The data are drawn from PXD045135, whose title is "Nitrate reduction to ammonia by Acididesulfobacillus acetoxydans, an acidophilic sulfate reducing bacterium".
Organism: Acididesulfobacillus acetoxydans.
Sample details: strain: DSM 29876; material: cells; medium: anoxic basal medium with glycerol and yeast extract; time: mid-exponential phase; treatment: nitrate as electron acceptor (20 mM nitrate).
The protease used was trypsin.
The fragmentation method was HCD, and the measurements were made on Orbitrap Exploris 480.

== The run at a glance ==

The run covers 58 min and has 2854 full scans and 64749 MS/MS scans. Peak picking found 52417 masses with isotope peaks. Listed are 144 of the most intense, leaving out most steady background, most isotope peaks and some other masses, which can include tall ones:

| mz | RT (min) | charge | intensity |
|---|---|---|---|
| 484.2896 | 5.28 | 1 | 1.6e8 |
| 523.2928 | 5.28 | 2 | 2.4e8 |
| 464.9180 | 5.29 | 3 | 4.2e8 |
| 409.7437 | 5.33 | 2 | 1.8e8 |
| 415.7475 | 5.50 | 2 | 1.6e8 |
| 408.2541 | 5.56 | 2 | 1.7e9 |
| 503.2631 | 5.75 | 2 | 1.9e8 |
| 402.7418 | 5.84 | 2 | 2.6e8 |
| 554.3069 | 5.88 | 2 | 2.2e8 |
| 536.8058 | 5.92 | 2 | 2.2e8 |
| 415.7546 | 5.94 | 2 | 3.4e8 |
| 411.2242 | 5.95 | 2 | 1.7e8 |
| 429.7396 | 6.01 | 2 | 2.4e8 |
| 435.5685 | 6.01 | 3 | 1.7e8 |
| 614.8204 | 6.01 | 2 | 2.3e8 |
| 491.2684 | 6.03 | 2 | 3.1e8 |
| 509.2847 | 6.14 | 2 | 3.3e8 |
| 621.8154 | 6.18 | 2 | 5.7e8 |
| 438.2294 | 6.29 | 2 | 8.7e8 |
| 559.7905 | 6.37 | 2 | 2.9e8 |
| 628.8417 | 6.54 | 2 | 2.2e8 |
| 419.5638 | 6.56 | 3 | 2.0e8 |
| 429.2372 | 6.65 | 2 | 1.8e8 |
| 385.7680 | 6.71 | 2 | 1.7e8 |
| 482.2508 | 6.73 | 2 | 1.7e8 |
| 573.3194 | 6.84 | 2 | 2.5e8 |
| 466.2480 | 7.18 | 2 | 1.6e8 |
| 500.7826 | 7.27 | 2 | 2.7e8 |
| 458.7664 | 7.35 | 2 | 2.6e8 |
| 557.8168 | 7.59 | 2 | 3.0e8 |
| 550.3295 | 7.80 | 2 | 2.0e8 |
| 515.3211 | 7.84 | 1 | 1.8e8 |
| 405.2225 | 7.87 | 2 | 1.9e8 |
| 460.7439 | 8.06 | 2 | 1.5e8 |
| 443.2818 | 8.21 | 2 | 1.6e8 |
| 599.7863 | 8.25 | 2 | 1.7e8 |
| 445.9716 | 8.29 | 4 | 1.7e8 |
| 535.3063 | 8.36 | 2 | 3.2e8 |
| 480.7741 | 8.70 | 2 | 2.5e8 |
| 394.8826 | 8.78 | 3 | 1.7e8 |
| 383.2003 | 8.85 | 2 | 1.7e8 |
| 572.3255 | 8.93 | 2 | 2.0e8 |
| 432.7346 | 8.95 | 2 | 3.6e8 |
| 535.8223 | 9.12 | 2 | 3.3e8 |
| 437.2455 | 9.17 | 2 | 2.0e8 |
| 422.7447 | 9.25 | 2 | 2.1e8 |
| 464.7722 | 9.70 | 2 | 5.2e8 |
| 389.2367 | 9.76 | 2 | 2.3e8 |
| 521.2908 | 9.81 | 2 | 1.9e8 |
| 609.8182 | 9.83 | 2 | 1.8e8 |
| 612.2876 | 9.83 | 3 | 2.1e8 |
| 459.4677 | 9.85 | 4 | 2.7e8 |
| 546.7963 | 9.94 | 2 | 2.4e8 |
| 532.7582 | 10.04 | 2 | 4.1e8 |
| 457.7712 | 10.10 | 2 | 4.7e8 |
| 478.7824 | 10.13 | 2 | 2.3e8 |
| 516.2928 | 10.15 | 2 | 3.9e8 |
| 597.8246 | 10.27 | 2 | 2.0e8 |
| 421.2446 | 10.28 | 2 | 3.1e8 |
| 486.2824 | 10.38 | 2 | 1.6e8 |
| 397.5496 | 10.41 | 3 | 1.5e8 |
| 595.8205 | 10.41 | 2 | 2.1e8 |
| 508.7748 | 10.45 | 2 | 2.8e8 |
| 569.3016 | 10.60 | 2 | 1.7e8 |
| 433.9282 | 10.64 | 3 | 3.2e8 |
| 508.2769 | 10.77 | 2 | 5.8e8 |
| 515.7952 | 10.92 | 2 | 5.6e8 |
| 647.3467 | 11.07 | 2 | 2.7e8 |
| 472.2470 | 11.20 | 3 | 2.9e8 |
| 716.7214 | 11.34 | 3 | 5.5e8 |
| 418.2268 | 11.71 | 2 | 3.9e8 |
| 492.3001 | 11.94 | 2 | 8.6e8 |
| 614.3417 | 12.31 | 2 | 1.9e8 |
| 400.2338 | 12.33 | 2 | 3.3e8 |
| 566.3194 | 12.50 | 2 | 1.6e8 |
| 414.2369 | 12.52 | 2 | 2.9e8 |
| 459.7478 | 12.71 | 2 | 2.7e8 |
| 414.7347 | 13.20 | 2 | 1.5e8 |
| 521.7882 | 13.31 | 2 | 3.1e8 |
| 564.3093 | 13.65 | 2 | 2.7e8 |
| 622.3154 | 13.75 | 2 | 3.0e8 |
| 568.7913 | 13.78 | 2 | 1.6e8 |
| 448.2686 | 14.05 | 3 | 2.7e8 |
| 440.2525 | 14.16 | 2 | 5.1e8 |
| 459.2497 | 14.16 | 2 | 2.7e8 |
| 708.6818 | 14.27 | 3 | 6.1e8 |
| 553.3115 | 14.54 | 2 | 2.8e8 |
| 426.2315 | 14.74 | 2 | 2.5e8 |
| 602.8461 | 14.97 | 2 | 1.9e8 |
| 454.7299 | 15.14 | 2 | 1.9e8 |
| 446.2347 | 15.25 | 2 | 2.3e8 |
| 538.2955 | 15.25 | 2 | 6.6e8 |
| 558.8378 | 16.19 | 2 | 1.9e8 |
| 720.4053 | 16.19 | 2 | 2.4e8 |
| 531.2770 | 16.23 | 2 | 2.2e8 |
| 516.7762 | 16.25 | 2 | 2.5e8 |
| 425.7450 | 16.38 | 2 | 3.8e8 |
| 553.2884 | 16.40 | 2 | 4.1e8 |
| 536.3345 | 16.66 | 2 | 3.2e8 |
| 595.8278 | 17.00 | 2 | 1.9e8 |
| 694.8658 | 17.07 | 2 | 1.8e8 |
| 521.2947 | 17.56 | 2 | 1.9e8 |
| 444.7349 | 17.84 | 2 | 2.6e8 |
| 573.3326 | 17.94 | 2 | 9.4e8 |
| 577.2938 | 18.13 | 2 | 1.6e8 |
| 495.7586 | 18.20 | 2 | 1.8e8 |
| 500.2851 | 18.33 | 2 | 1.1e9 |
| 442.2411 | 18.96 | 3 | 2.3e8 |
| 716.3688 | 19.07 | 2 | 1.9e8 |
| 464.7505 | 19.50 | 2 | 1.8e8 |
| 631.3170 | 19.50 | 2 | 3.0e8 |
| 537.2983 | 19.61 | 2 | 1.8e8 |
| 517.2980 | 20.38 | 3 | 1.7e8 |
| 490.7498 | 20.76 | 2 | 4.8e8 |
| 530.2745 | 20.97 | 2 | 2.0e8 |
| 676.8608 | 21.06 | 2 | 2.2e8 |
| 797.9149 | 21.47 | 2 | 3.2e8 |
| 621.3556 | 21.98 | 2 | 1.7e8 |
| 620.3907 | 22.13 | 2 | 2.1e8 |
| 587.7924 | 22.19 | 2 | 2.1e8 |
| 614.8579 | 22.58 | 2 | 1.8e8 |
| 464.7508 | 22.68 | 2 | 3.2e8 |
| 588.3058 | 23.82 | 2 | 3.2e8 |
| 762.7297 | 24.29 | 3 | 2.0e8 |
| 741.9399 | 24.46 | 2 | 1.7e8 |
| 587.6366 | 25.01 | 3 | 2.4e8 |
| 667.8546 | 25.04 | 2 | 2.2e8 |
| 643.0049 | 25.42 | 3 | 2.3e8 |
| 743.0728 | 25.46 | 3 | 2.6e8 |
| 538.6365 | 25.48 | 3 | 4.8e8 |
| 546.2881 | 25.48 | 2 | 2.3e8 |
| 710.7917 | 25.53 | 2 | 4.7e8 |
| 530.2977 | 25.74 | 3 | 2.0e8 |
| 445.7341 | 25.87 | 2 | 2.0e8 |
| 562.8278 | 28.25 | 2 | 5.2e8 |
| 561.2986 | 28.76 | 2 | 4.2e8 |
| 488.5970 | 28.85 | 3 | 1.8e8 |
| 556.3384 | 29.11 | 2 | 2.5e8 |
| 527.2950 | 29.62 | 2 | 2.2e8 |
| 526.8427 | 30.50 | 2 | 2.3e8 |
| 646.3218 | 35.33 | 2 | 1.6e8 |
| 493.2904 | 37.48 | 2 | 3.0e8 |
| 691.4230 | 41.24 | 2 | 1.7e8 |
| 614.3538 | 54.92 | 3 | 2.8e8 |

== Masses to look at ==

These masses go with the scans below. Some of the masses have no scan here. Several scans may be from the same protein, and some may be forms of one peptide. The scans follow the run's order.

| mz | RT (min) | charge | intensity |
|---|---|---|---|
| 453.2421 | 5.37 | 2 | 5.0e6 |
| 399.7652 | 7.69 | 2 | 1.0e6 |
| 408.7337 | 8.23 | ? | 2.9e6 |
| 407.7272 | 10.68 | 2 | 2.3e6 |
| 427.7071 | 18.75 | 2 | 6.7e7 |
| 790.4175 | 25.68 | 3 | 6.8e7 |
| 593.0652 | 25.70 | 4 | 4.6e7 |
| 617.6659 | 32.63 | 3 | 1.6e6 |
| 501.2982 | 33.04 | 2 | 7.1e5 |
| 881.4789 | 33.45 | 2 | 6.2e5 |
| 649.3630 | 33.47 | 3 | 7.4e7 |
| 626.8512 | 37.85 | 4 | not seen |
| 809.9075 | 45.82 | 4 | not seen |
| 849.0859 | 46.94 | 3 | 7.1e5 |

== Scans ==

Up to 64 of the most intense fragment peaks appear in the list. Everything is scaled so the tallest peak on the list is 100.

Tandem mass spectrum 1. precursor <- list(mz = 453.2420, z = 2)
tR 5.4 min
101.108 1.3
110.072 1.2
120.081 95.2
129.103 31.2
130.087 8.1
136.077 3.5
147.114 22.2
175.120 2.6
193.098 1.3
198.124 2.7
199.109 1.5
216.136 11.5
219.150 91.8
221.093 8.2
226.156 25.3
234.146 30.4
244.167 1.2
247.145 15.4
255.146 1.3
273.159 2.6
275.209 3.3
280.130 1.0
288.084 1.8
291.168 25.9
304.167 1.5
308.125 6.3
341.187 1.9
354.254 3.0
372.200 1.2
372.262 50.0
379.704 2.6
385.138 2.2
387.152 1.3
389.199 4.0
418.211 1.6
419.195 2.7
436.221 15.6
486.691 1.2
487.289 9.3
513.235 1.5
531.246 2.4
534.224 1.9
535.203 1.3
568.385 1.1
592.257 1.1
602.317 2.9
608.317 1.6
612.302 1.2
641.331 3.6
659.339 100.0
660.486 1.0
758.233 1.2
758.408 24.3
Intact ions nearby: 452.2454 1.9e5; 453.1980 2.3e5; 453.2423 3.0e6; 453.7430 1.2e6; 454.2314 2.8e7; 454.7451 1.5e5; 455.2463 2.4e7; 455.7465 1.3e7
Fragment matches: 101.108 [Imm-K]; 120.081 [Imm-F]; 129.103 [y1-H2O]; 130.087 [y1-NH3]; 147.114 [y1]; 219.150 [a2]; 226.156 [int. PK]; 247.145 [b2]; 275.209 [y2]; 288.084 [int. GDD]; 304.167 [b3]; 354.254 [y3-H2O]; 372.262 [y3]; 379.704 [y7²⁺]; 385.138 [int. GDDP]; 387.152 [int. VGDD]; 419.195 [b4]; 487.289 [y4]; 534.224 [b5]; 602.317 [y5]; 641.331 [y6-H2O]; 659.339 [y6]; 758.408 [y7]
Ranking:
- FVGDDPKK (high, 99%)
From: succinate dehydrogenase (DEACI_2530, A0A8S0X5Q6)

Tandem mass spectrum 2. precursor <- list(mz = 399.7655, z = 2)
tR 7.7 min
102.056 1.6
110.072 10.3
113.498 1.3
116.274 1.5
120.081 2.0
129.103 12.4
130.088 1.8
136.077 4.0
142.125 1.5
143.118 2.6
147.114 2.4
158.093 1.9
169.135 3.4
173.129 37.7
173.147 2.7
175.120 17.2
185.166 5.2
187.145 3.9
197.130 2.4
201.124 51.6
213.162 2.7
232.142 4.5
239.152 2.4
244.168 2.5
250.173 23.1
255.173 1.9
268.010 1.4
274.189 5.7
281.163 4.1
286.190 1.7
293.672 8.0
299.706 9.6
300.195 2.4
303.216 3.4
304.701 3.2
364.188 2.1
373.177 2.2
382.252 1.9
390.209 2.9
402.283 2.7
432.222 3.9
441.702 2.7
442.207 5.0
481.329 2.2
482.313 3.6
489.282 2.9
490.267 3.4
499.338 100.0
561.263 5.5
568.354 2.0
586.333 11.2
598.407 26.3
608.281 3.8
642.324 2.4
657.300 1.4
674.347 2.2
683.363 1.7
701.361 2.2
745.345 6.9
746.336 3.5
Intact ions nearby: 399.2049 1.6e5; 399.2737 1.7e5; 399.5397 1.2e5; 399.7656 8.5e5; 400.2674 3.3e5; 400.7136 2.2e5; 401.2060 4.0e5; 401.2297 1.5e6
Fragment matches: 158.093 [y1-NH3]; 169.135 [int. VP-CO]; 173.129 [a2]; 175.120 [y1]; 185.166 [int. LV-CO]; 197.130 [int. VP]; 201.124 [b2]; 213.162 [int. LV]; 250.173 [y4²⁺]; 286.190 [y2-NH3]; 299.706 [y5²⁺]; 300.195 [b3]; 303.216 [y2]; 402.283 [y3]; 481.329 [y4-H2O]; 482.313 [y4-NH3]; 499.338 [y4]; 598.407 [y5]
Ranking:
- SLVPVKR (high, 98%)
From: succinate dehydrogenase (DEACI_2530, A0A8S0X5Q6)

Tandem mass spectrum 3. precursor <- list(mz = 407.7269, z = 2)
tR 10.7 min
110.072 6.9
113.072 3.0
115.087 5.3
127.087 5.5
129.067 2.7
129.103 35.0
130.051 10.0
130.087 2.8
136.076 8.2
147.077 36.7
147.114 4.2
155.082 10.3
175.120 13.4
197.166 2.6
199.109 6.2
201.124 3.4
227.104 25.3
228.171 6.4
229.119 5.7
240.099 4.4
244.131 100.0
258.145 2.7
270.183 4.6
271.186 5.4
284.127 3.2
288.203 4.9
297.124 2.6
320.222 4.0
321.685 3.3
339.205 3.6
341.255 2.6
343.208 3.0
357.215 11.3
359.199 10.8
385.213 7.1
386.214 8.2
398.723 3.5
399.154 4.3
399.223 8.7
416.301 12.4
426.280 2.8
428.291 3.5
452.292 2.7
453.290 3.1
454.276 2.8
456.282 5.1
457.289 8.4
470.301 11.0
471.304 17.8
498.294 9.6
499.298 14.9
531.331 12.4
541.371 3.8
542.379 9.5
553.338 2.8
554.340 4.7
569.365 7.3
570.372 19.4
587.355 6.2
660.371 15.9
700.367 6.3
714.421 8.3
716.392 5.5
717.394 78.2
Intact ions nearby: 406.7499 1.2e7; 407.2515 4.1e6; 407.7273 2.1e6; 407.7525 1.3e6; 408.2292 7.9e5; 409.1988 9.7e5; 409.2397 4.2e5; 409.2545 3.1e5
Fragment matches: 127.087 [a2]; 155.082 [b2]; 175.120 [y1]; 284.127 [b3]; 288.203 [y2]; 321.685 [y5-H2O²⁺]; 357.215 [int. DKL]; 359.199 [y6²⁺]; 398.723 [p-H2O²⁺]; 399.154 [b4]; 416.301 [y3]; 531.331 [y4]; 660.371 [y5]; 700.367 [y6-NH3]; 717.394 [y6]
Ranking:
- PGEDKLR (high, 99%)
From: succinate dehydrogenase (DEACI_2530, A0A8S0X5Q6)

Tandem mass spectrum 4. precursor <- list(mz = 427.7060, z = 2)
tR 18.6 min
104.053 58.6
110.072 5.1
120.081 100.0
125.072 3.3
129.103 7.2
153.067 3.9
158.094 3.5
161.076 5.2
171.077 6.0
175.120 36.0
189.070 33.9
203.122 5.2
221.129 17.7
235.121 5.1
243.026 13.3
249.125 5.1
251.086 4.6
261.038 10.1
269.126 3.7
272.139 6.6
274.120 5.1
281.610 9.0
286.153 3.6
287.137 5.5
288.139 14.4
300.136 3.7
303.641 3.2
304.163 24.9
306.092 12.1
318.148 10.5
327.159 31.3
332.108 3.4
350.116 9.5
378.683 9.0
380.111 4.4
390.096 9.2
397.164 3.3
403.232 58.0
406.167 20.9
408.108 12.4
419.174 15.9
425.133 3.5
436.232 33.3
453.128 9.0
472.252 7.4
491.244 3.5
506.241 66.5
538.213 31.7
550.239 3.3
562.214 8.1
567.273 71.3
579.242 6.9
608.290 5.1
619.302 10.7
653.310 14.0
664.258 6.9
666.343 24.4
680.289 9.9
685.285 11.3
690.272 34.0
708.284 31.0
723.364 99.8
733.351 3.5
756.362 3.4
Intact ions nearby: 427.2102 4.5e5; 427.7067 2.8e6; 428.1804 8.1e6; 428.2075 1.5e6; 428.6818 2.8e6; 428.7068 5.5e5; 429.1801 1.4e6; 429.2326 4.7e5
Fragment matches: 104.053 [Imm-M]; 120.081 [Imm-F]; 158.094 [y1-NH3]; 161.076 [a2]; 175.120 [y1]; 189.070 [b2]; 272.139 [y2-NH3]; 288.139 [b3]; 436.232 [y3]; 567.273 [y4]; 666.343 [y5]; 680.289 [b6]; 723.364 [y6]
Ranking:
- MGVMFNR (high, 99%)
From: succinate dehydrogenase (DEACI_2530, A0A8S0X5Q6)

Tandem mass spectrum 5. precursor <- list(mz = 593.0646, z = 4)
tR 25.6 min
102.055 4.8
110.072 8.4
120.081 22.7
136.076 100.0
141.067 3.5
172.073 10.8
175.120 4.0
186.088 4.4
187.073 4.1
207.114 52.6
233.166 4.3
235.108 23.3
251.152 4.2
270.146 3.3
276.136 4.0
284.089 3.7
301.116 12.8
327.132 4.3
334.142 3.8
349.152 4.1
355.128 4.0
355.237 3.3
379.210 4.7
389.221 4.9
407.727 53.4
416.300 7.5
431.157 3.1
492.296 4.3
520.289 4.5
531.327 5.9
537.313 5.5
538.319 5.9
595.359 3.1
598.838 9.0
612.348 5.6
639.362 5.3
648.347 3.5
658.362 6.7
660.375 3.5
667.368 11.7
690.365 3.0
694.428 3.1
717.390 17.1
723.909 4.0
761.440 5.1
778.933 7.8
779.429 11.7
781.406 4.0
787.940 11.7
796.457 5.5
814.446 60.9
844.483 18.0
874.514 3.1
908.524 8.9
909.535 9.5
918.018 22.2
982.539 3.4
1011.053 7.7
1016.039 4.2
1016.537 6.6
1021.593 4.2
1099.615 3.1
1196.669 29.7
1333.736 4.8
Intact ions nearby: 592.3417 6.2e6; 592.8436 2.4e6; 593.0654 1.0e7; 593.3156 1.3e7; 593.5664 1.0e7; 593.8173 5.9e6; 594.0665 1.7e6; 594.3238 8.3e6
Against scan 3, this peptide measures about 1554.79 Da heavier. Shared peaks include that scan's y1, y3, y4, y5 and y6.
Fragment matches: 102.055 [Imm-E]; 110.072 [Imm-H]; 120.081 [Imm-F]; 136.076 [Imm-Y]; 172.073 [int. NG]; 175.120 [y1]; 186.088 [int. AN]; 187.073 [int. GE]; 207.114 [a2]; 235.108 [b2]; 251.152 [int. IH]; 270.146 [int. PTA]; 301.116 [int. NGE]; 334.142 [int. GEF]; 349.152 [b3]; 355.237 [int. IQI]; 379.210 [int. QIH]; 389.221 [int. FIQ]; 407.727 [y7²⁺]; 416.300 [y3]; 492.296 [int. IQIH]; 531.327 [y4]; 598.838 [y11²⁺]; 612.348 [y16³⁺]; 658.362 [y12-H2O²⁺]; 660.375 [y5]; 667.368 [y12²⁺]; 717.390 [y6]; 723.909 [y13²⁺]; 778.933 [y14-H2O²⁺]; 779.429 [y14-NH3²⁺]; 787.940 [y14²⁺]; 814.446 [y7]; 844.483 [y15²⁺]; 918.018 [y16²⁺]; 982.539 [y17²⁺]; 1011.053 [y18²⁺]; 1099.615 [y10]; 1196.669 [y11]; 1333.736 [y12]
Ranking:
- YANGEFIQIHPTAIPGEDKLR (high, 99%)
From: succinate dehydrogenase (DEACI_2530, A0A8S0X5Q6)

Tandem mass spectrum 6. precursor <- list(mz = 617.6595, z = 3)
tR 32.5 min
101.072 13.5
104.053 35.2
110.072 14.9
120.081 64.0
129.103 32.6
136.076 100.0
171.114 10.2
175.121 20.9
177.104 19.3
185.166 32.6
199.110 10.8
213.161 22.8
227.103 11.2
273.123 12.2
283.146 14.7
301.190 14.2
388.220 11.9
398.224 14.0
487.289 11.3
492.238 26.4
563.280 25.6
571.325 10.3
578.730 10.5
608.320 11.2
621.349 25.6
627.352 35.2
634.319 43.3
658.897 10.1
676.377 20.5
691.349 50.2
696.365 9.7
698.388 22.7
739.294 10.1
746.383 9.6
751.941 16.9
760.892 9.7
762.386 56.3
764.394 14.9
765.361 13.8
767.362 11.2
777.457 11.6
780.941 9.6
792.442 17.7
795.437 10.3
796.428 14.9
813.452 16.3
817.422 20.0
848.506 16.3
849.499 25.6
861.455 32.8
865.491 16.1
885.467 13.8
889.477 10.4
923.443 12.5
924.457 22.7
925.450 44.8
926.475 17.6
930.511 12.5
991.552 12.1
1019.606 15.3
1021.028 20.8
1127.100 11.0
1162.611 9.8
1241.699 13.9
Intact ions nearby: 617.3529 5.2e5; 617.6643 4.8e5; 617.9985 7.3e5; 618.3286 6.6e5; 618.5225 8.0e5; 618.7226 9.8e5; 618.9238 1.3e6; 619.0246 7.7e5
Fragment matches: 104.053 [Imm-M]; 129.103 [y1-H2O]; 136.076 [Imm-Y]; 171.114 [b2]; 273.123 [int. ANS]; 301.190 [y3]; 388.220 [y4]; 487.289 [y5]; 627.352 [y7-CH4SO]; 634.319 [y6]; 691.349 [y7]; 696.365 [y14-NH3²⁺]; 698.388 [y8-CH4SO]; 762.386 [y8]; 795.437 [b9-H2O]; 796.428 [b9-NH3]; 813.452 [b9]; 861.455 [y9-CH4SO]; 925.450 [y9]
Ranking:
- LGANSLVSAIYAGM(ox)VSGPK (fairly high, 90%)
From: succinate dehydrogenase (DEACI_2530, A0A8S0X5Q6)

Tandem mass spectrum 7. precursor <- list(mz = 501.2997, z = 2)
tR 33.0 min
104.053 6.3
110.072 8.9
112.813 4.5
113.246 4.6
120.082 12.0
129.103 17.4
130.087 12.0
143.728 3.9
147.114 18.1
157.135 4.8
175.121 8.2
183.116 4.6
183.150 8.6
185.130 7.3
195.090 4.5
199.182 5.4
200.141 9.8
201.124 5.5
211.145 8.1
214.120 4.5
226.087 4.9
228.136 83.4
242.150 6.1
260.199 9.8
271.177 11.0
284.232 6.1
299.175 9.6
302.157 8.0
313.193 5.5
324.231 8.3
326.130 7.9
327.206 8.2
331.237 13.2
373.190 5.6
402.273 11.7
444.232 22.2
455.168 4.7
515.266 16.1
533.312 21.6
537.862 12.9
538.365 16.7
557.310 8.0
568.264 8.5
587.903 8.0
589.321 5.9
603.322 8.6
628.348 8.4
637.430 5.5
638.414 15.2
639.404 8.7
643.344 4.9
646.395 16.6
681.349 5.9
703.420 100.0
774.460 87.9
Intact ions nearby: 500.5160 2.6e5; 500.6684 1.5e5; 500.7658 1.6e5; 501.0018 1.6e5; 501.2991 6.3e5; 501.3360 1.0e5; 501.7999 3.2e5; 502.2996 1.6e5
Fragment matches: 104.053 [Imm-M]; 129.103 [y1-H2O]; 130.087 [y1-NH3]; 147.114 [y1]; 157.135 [int. LA-CO]; 185.130 [int. LA]; 200.141 [a3]; 228.136 [b3]; 242.150 [int. GLA]; 260.199 [y2]; 271.177 [a4]; 299.175 [b4]; 302.157 [int. GLM]; 331.237 [y3]; 373.190 [int. AGLM]; 402.273 [y4]; 533.312 [y5]; 646.395 [y6]; 703.420 [y7]; 774.460 [y8]
Ranking:
- GGLAGLMAAIK (high, 99%)
From: succinate dehydrogenase (DEACI_2530, A0A8S0X5Q6)

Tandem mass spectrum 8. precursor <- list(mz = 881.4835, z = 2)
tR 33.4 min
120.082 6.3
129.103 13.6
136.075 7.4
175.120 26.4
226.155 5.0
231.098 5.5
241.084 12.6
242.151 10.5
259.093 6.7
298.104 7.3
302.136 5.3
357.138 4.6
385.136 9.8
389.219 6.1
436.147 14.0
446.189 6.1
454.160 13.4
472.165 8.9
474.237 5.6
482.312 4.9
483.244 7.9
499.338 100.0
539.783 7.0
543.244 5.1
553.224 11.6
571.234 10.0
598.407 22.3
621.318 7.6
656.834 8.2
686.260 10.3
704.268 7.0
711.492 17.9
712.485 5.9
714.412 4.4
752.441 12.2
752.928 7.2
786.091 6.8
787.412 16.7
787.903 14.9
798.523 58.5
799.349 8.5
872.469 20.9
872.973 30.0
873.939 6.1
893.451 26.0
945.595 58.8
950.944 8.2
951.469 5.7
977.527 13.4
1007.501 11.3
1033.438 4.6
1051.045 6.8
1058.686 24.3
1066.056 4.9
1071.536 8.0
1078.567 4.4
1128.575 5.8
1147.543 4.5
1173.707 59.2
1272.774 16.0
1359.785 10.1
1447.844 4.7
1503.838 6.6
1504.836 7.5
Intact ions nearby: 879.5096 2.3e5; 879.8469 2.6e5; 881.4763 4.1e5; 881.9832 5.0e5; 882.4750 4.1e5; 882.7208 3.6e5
Relative to scan 2, the neutral mass is about 963.44 Da heavier. Shared peaks include that scan's y1, y4 and y5.
Fragment matches: 120.082 [Imm-F]; 175.120 [y1]; 231.098 [a2]; 241.084 [b2-H2O]; 259.093 [b2]; 298.104 [b3-H2O]; 302.136 [int. SVD]; 385.136 [b4-H2O]; 472.165 [b5-H2O]; 482.312 [y4-NH3]; 499.338 [y4]; 571.234 [b6-H2O]; 598.407 [y5]; 686.260 [b7-H2O]; 711.492 [y6]; 752.441 [y14²⁺]; 798.523 [y7]; 799.349 [b8-H2O]; 872.469 [p-H2O²⁺]; 872.973 [p-NH3²⁺]; 945.595 [y8]; 1058.686 [y9]; 1173.707 [y10]; 1272.774 [y11]
Ranking:
- EEGSSVDLFSLVPVKR (high, 99%)
From: succinate dehydrogenase (DEACI_2530, A0A8S0X5Q6)

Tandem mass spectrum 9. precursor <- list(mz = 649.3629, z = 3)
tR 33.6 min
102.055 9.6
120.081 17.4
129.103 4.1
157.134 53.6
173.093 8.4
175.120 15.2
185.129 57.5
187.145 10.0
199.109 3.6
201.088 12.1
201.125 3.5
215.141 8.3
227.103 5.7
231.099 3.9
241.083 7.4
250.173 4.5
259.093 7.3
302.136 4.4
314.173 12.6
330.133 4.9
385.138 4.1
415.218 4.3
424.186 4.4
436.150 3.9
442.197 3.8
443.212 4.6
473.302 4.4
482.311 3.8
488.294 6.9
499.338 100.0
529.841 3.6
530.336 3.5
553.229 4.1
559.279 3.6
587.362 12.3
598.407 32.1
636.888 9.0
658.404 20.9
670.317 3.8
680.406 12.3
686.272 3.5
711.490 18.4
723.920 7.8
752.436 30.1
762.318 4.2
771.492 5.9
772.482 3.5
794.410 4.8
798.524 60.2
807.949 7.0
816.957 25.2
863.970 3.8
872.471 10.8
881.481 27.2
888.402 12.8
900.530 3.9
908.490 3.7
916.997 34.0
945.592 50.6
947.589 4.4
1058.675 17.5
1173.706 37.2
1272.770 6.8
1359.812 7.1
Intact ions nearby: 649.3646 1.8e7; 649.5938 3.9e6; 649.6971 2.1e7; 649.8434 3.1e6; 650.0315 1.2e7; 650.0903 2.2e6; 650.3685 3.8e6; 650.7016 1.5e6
Relative to scan 8, the neutral mass is about 184.11 Da heavier. The two peak together, so the shorter may have broken off the longer in the ion source. Shared peaks include scan 8's y5, y6, y7, y8, y9, y10, y11 and y14²⁺. Moved by the same mass: scan 8's b2 to 443.212 (b4 here).
Fragment matches: 102.055 [Imm-E]; 120.081 [Imm-F]; 157.134 [a2]; 173.093 [int. AE-CO]; 175.120 [y1]; 185.129 [b2]; 201.088 [int. AE]; 201.125 [int. SL]; 231.099 [int. EE-CO]; 241.083 [int. EE-H2O]; 250.173 [y4²⁺]; 259.093 [int. EE]; 302.136 [int. SVD]; 314.173 [b3]; 330.133 [int. AEE]; 415.218 [a4]; 443.212 [b4]; 473.302 [y8²⁺]; 482.311 [y4-NH3]; 499.338 [y4]; 529.841 [y9²⁺]; 587.362 [y10²⁺]; 598.407 [y5]; 636.888 [y11²⁺]; 680.406 [y12²⁺]; 711.490 [y6]; 723.920 [y13²⁺]; 752.436 [y14²⁺]; 798.524 [y7]; 807.949 [y15-H2O²⁺]; 816.957 [y15²⁺]; 872.471 [y16-H2O²⁺]; 881.481 [y16²⁺]; 888.402 [b9]; 908.490 [y17-NH3²⁺]; 916.997 [y17²⁺]; 945.592 [y8]; 1058.675 [y9]; 1173.706 [y10]; 1272.770 [y11]; 1359.812 [y12]
Ranking:
- IAEEGSSVDLFSLVPVKR (high, 99%)
From: succinate dehydrogenase (DEACI_2530, A0A8S0X5Q6)
Looks chimeric with: LTPEMEQFKYEVAQEIGIANRK/4 at m/z 649.34, with 215.141 [b2]; 488.294 [y4]; 658.404 [y6]; 771.492 [y7]; 900.530 [y8]

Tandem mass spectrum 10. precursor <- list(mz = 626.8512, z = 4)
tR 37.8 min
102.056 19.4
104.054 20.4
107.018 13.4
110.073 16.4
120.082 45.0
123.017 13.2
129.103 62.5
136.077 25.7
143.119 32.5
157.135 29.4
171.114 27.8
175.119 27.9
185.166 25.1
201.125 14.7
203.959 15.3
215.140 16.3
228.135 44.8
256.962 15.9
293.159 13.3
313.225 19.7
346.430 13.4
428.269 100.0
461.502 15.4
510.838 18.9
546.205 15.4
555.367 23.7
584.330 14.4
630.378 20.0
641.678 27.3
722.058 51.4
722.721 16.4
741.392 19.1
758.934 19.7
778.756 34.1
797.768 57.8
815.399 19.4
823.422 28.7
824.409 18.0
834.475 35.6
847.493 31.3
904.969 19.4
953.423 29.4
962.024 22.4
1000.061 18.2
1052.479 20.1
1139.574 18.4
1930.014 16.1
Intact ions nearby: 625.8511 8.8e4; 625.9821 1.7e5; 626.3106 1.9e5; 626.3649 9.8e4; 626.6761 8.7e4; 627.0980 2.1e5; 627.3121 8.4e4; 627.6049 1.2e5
Fragment matches: 102.056 [Imm-E]; 104.054 [Imm-M]; 120.082 [Imm-F]; 136.077 [Imm-Y]; 143.119 [a2]; 171.114 [b2]; 175.119 [y1]; 228.135 [b3]; 428.269 [y7²⁺]; 630.378 [y5]; 722.058 [y18³⁺]; 778.756 [y20³⁺]; 797.768 [y21³⁺]; 904.969 [y15²⁺]
Ranking:
- LGGILEIYEKFVGDDPKKVPMR (fairly high, 90%)
From: succinate dehydrogenase (DEACI_2530, A0A8S0X5Q6)

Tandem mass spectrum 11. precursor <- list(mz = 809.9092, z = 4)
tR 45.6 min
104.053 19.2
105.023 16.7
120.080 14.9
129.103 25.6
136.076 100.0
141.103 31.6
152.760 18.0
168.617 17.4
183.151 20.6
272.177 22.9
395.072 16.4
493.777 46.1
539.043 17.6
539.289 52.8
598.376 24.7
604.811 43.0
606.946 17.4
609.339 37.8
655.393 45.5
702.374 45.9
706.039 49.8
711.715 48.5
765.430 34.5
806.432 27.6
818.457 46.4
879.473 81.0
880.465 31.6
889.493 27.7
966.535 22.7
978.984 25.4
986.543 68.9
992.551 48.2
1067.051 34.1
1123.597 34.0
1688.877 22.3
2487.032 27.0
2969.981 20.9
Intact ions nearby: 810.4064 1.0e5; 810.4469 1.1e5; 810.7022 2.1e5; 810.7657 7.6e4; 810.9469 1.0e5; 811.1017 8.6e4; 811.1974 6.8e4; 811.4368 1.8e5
Fragment matches: 104.053 [Imm-M]; 120.080 [Imm-F]; 136.076 [Imm-Y]; 272.177 [y2]; 493.777 [y9²⁺]; 598.376 [y5]; 655.393 [y6]; 818.457 [y7]; 889.493 [y8]; 978.984 [b15²⁺]; 986.543 [y9]
Ranking:
- IWTYKDGKPWYFLEEMYPAYGNLVPR (fairly high, 90%)
From: succinate dehydrogenase (DEACI_2530, A0A8S0X5Q6)

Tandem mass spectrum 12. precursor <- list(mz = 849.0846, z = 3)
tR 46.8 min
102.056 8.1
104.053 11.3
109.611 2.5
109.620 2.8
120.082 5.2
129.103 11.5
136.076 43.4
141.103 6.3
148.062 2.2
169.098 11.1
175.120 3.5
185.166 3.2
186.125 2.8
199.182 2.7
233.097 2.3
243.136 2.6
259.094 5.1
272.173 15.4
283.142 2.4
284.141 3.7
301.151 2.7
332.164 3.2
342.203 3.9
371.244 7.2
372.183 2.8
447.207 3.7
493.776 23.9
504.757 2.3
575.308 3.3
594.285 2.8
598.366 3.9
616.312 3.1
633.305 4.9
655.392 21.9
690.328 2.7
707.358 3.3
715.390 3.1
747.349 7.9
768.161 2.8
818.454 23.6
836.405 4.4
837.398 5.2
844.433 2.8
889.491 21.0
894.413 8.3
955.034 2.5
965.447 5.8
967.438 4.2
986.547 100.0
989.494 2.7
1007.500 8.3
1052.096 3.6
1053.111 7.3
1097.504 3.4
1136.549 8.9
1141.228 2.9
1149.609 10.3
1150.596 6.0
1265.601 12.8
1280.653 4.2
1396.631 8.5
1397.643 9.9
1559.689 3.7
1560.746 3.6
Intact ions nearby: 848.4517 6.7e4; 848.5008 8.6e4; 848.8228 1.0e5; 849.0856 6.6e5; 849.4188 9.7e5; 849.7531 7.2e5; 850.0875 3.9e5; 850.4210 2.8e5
Compared with scan 11, this peptide measures about 691.38 Da lighter. Shared peaks include scan 11's y2, y5, y6, y7, y8, y9 and y9²⁺. Moved by the same mass, divided by the ion's charge: scan 11's b15²⁺ to 633.305 (b10²⁺ here).
Fragment matches: 102.056 [Imm-E]; 104.053 [Imm-M]; 120.082 [Imm-F]; 136.076 [Imm-Y]; 141.103 [int. PA-CO]; 169.098 [int. PA]; 175.120 [y1]; 186.125 [y3²⁺]; 243.136 [int. LE]; 259.094 [int. EE]; 272.173 [y2]; 283.142 [b3-H2O]; 284.141 [int. PW]; 301.151 [b3]; 332.164 [int. YPA]; 371.244 [y3]; 447.207 [int. PWY]; 493.776 [y9²⁺]; 575.308 [y10²⁺]; 598.366 [y5]; 616.312 [int. PAYGNL]; 633.305 [b10²⁺]; 655.392 [y6]; 707.358 [int. PWYFL]; 747.349 [b6]; 818.454 [y7]; 836.405 [int. PWYFLE]; 889.491 [y8]; 894.413 [b7]; 986.547 [y9]; 989.494 [b8-H2O]; 1007.500 [b8]; 1136.549 [b9]; 1149.609 [y10]; 1265.601 [b10]; 1280.653 [y11]; 1396.631 [b11]; 1397.643 [b11+i]; 1559.689 [b12]
Ranking:
- DGKPWYFLEEMYPAYGNLVPR (high, 99%)
From: succinate dehydrogenase (DEACI_2530, A0A8S0X5Q6)

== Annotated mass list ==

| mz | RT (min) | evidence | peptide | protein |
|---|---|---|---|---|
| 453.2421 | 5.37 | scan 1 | FVGDDPKK | succinate dehydrogenase (A0A8S0X5Q6) |
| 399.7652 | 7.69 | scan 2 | SLVPVKR | succinate dehydrogenase (A0A8S0X5Q6) |
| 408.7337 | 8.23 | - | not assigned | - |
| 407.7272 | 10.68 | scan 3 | PGEDKLR | succinate dehydrogenase (A0A8S0X5Q6) |
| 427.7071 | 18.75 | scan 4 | MGVMFNR | succinate dehydrogenase (A0A8S0X5Q6) |
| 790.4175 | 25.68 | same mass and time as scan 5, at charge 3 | YANGEFIQIHPTAIPGEDKLR | succinate dehydrogenase (A0A8S0X5Q6) |
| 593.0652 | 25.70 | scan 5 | YANGEFIQIHPTAIPGEDKLR | succinate dehydrogenase (A0A8S0X5Q6) |
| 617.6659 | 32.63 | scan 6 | LGANSLVSAIYAGM(ox)VSGPK | succinate dehydrogenase (A0A8S0X5Q6) |
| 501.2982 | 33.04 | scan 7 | GGLAGLMAAIK | succinate dehydrogenase (A0A8S0X5Q6) |
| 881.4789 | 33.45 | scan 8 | EEGSSVDLFSLVPVKR | succinate dehydrogenase (A0A8S0X5Q6) |
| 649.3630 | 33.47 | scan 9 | IAEEGSSVDLFSLVPVKR | succinate dehydrogenase (A0A8S0X5Q6) |
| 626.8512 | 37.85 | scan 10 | LGGILEIYEKFVGDDPKKVPMR | succinate dehydrogenase (A0A8S0X5Q6) |
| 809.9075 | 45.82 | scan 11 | IWTYKDGKPWYFLEEMYPAYGNLVPR | succinate dehydrogenase (A0A8S0X5Q6) |
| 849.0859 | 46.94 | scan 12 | DGKPWYFLEEMYPAYGNLVPR | succinate dehydrogenase (A0A8S0X5Q6) |

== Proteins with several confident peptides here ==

- Scans 1, 2, 3, 4, 5, 6, 7, 8, 9, 10, 11 and 12: 12 peptides of succinate dehydrogenase (DEACI_2530, A0A8S0X5Q6). These scans cover residues 9-37, 97-103, 224-244, 257-282, 322-343 and 384-402 of its 577 residues.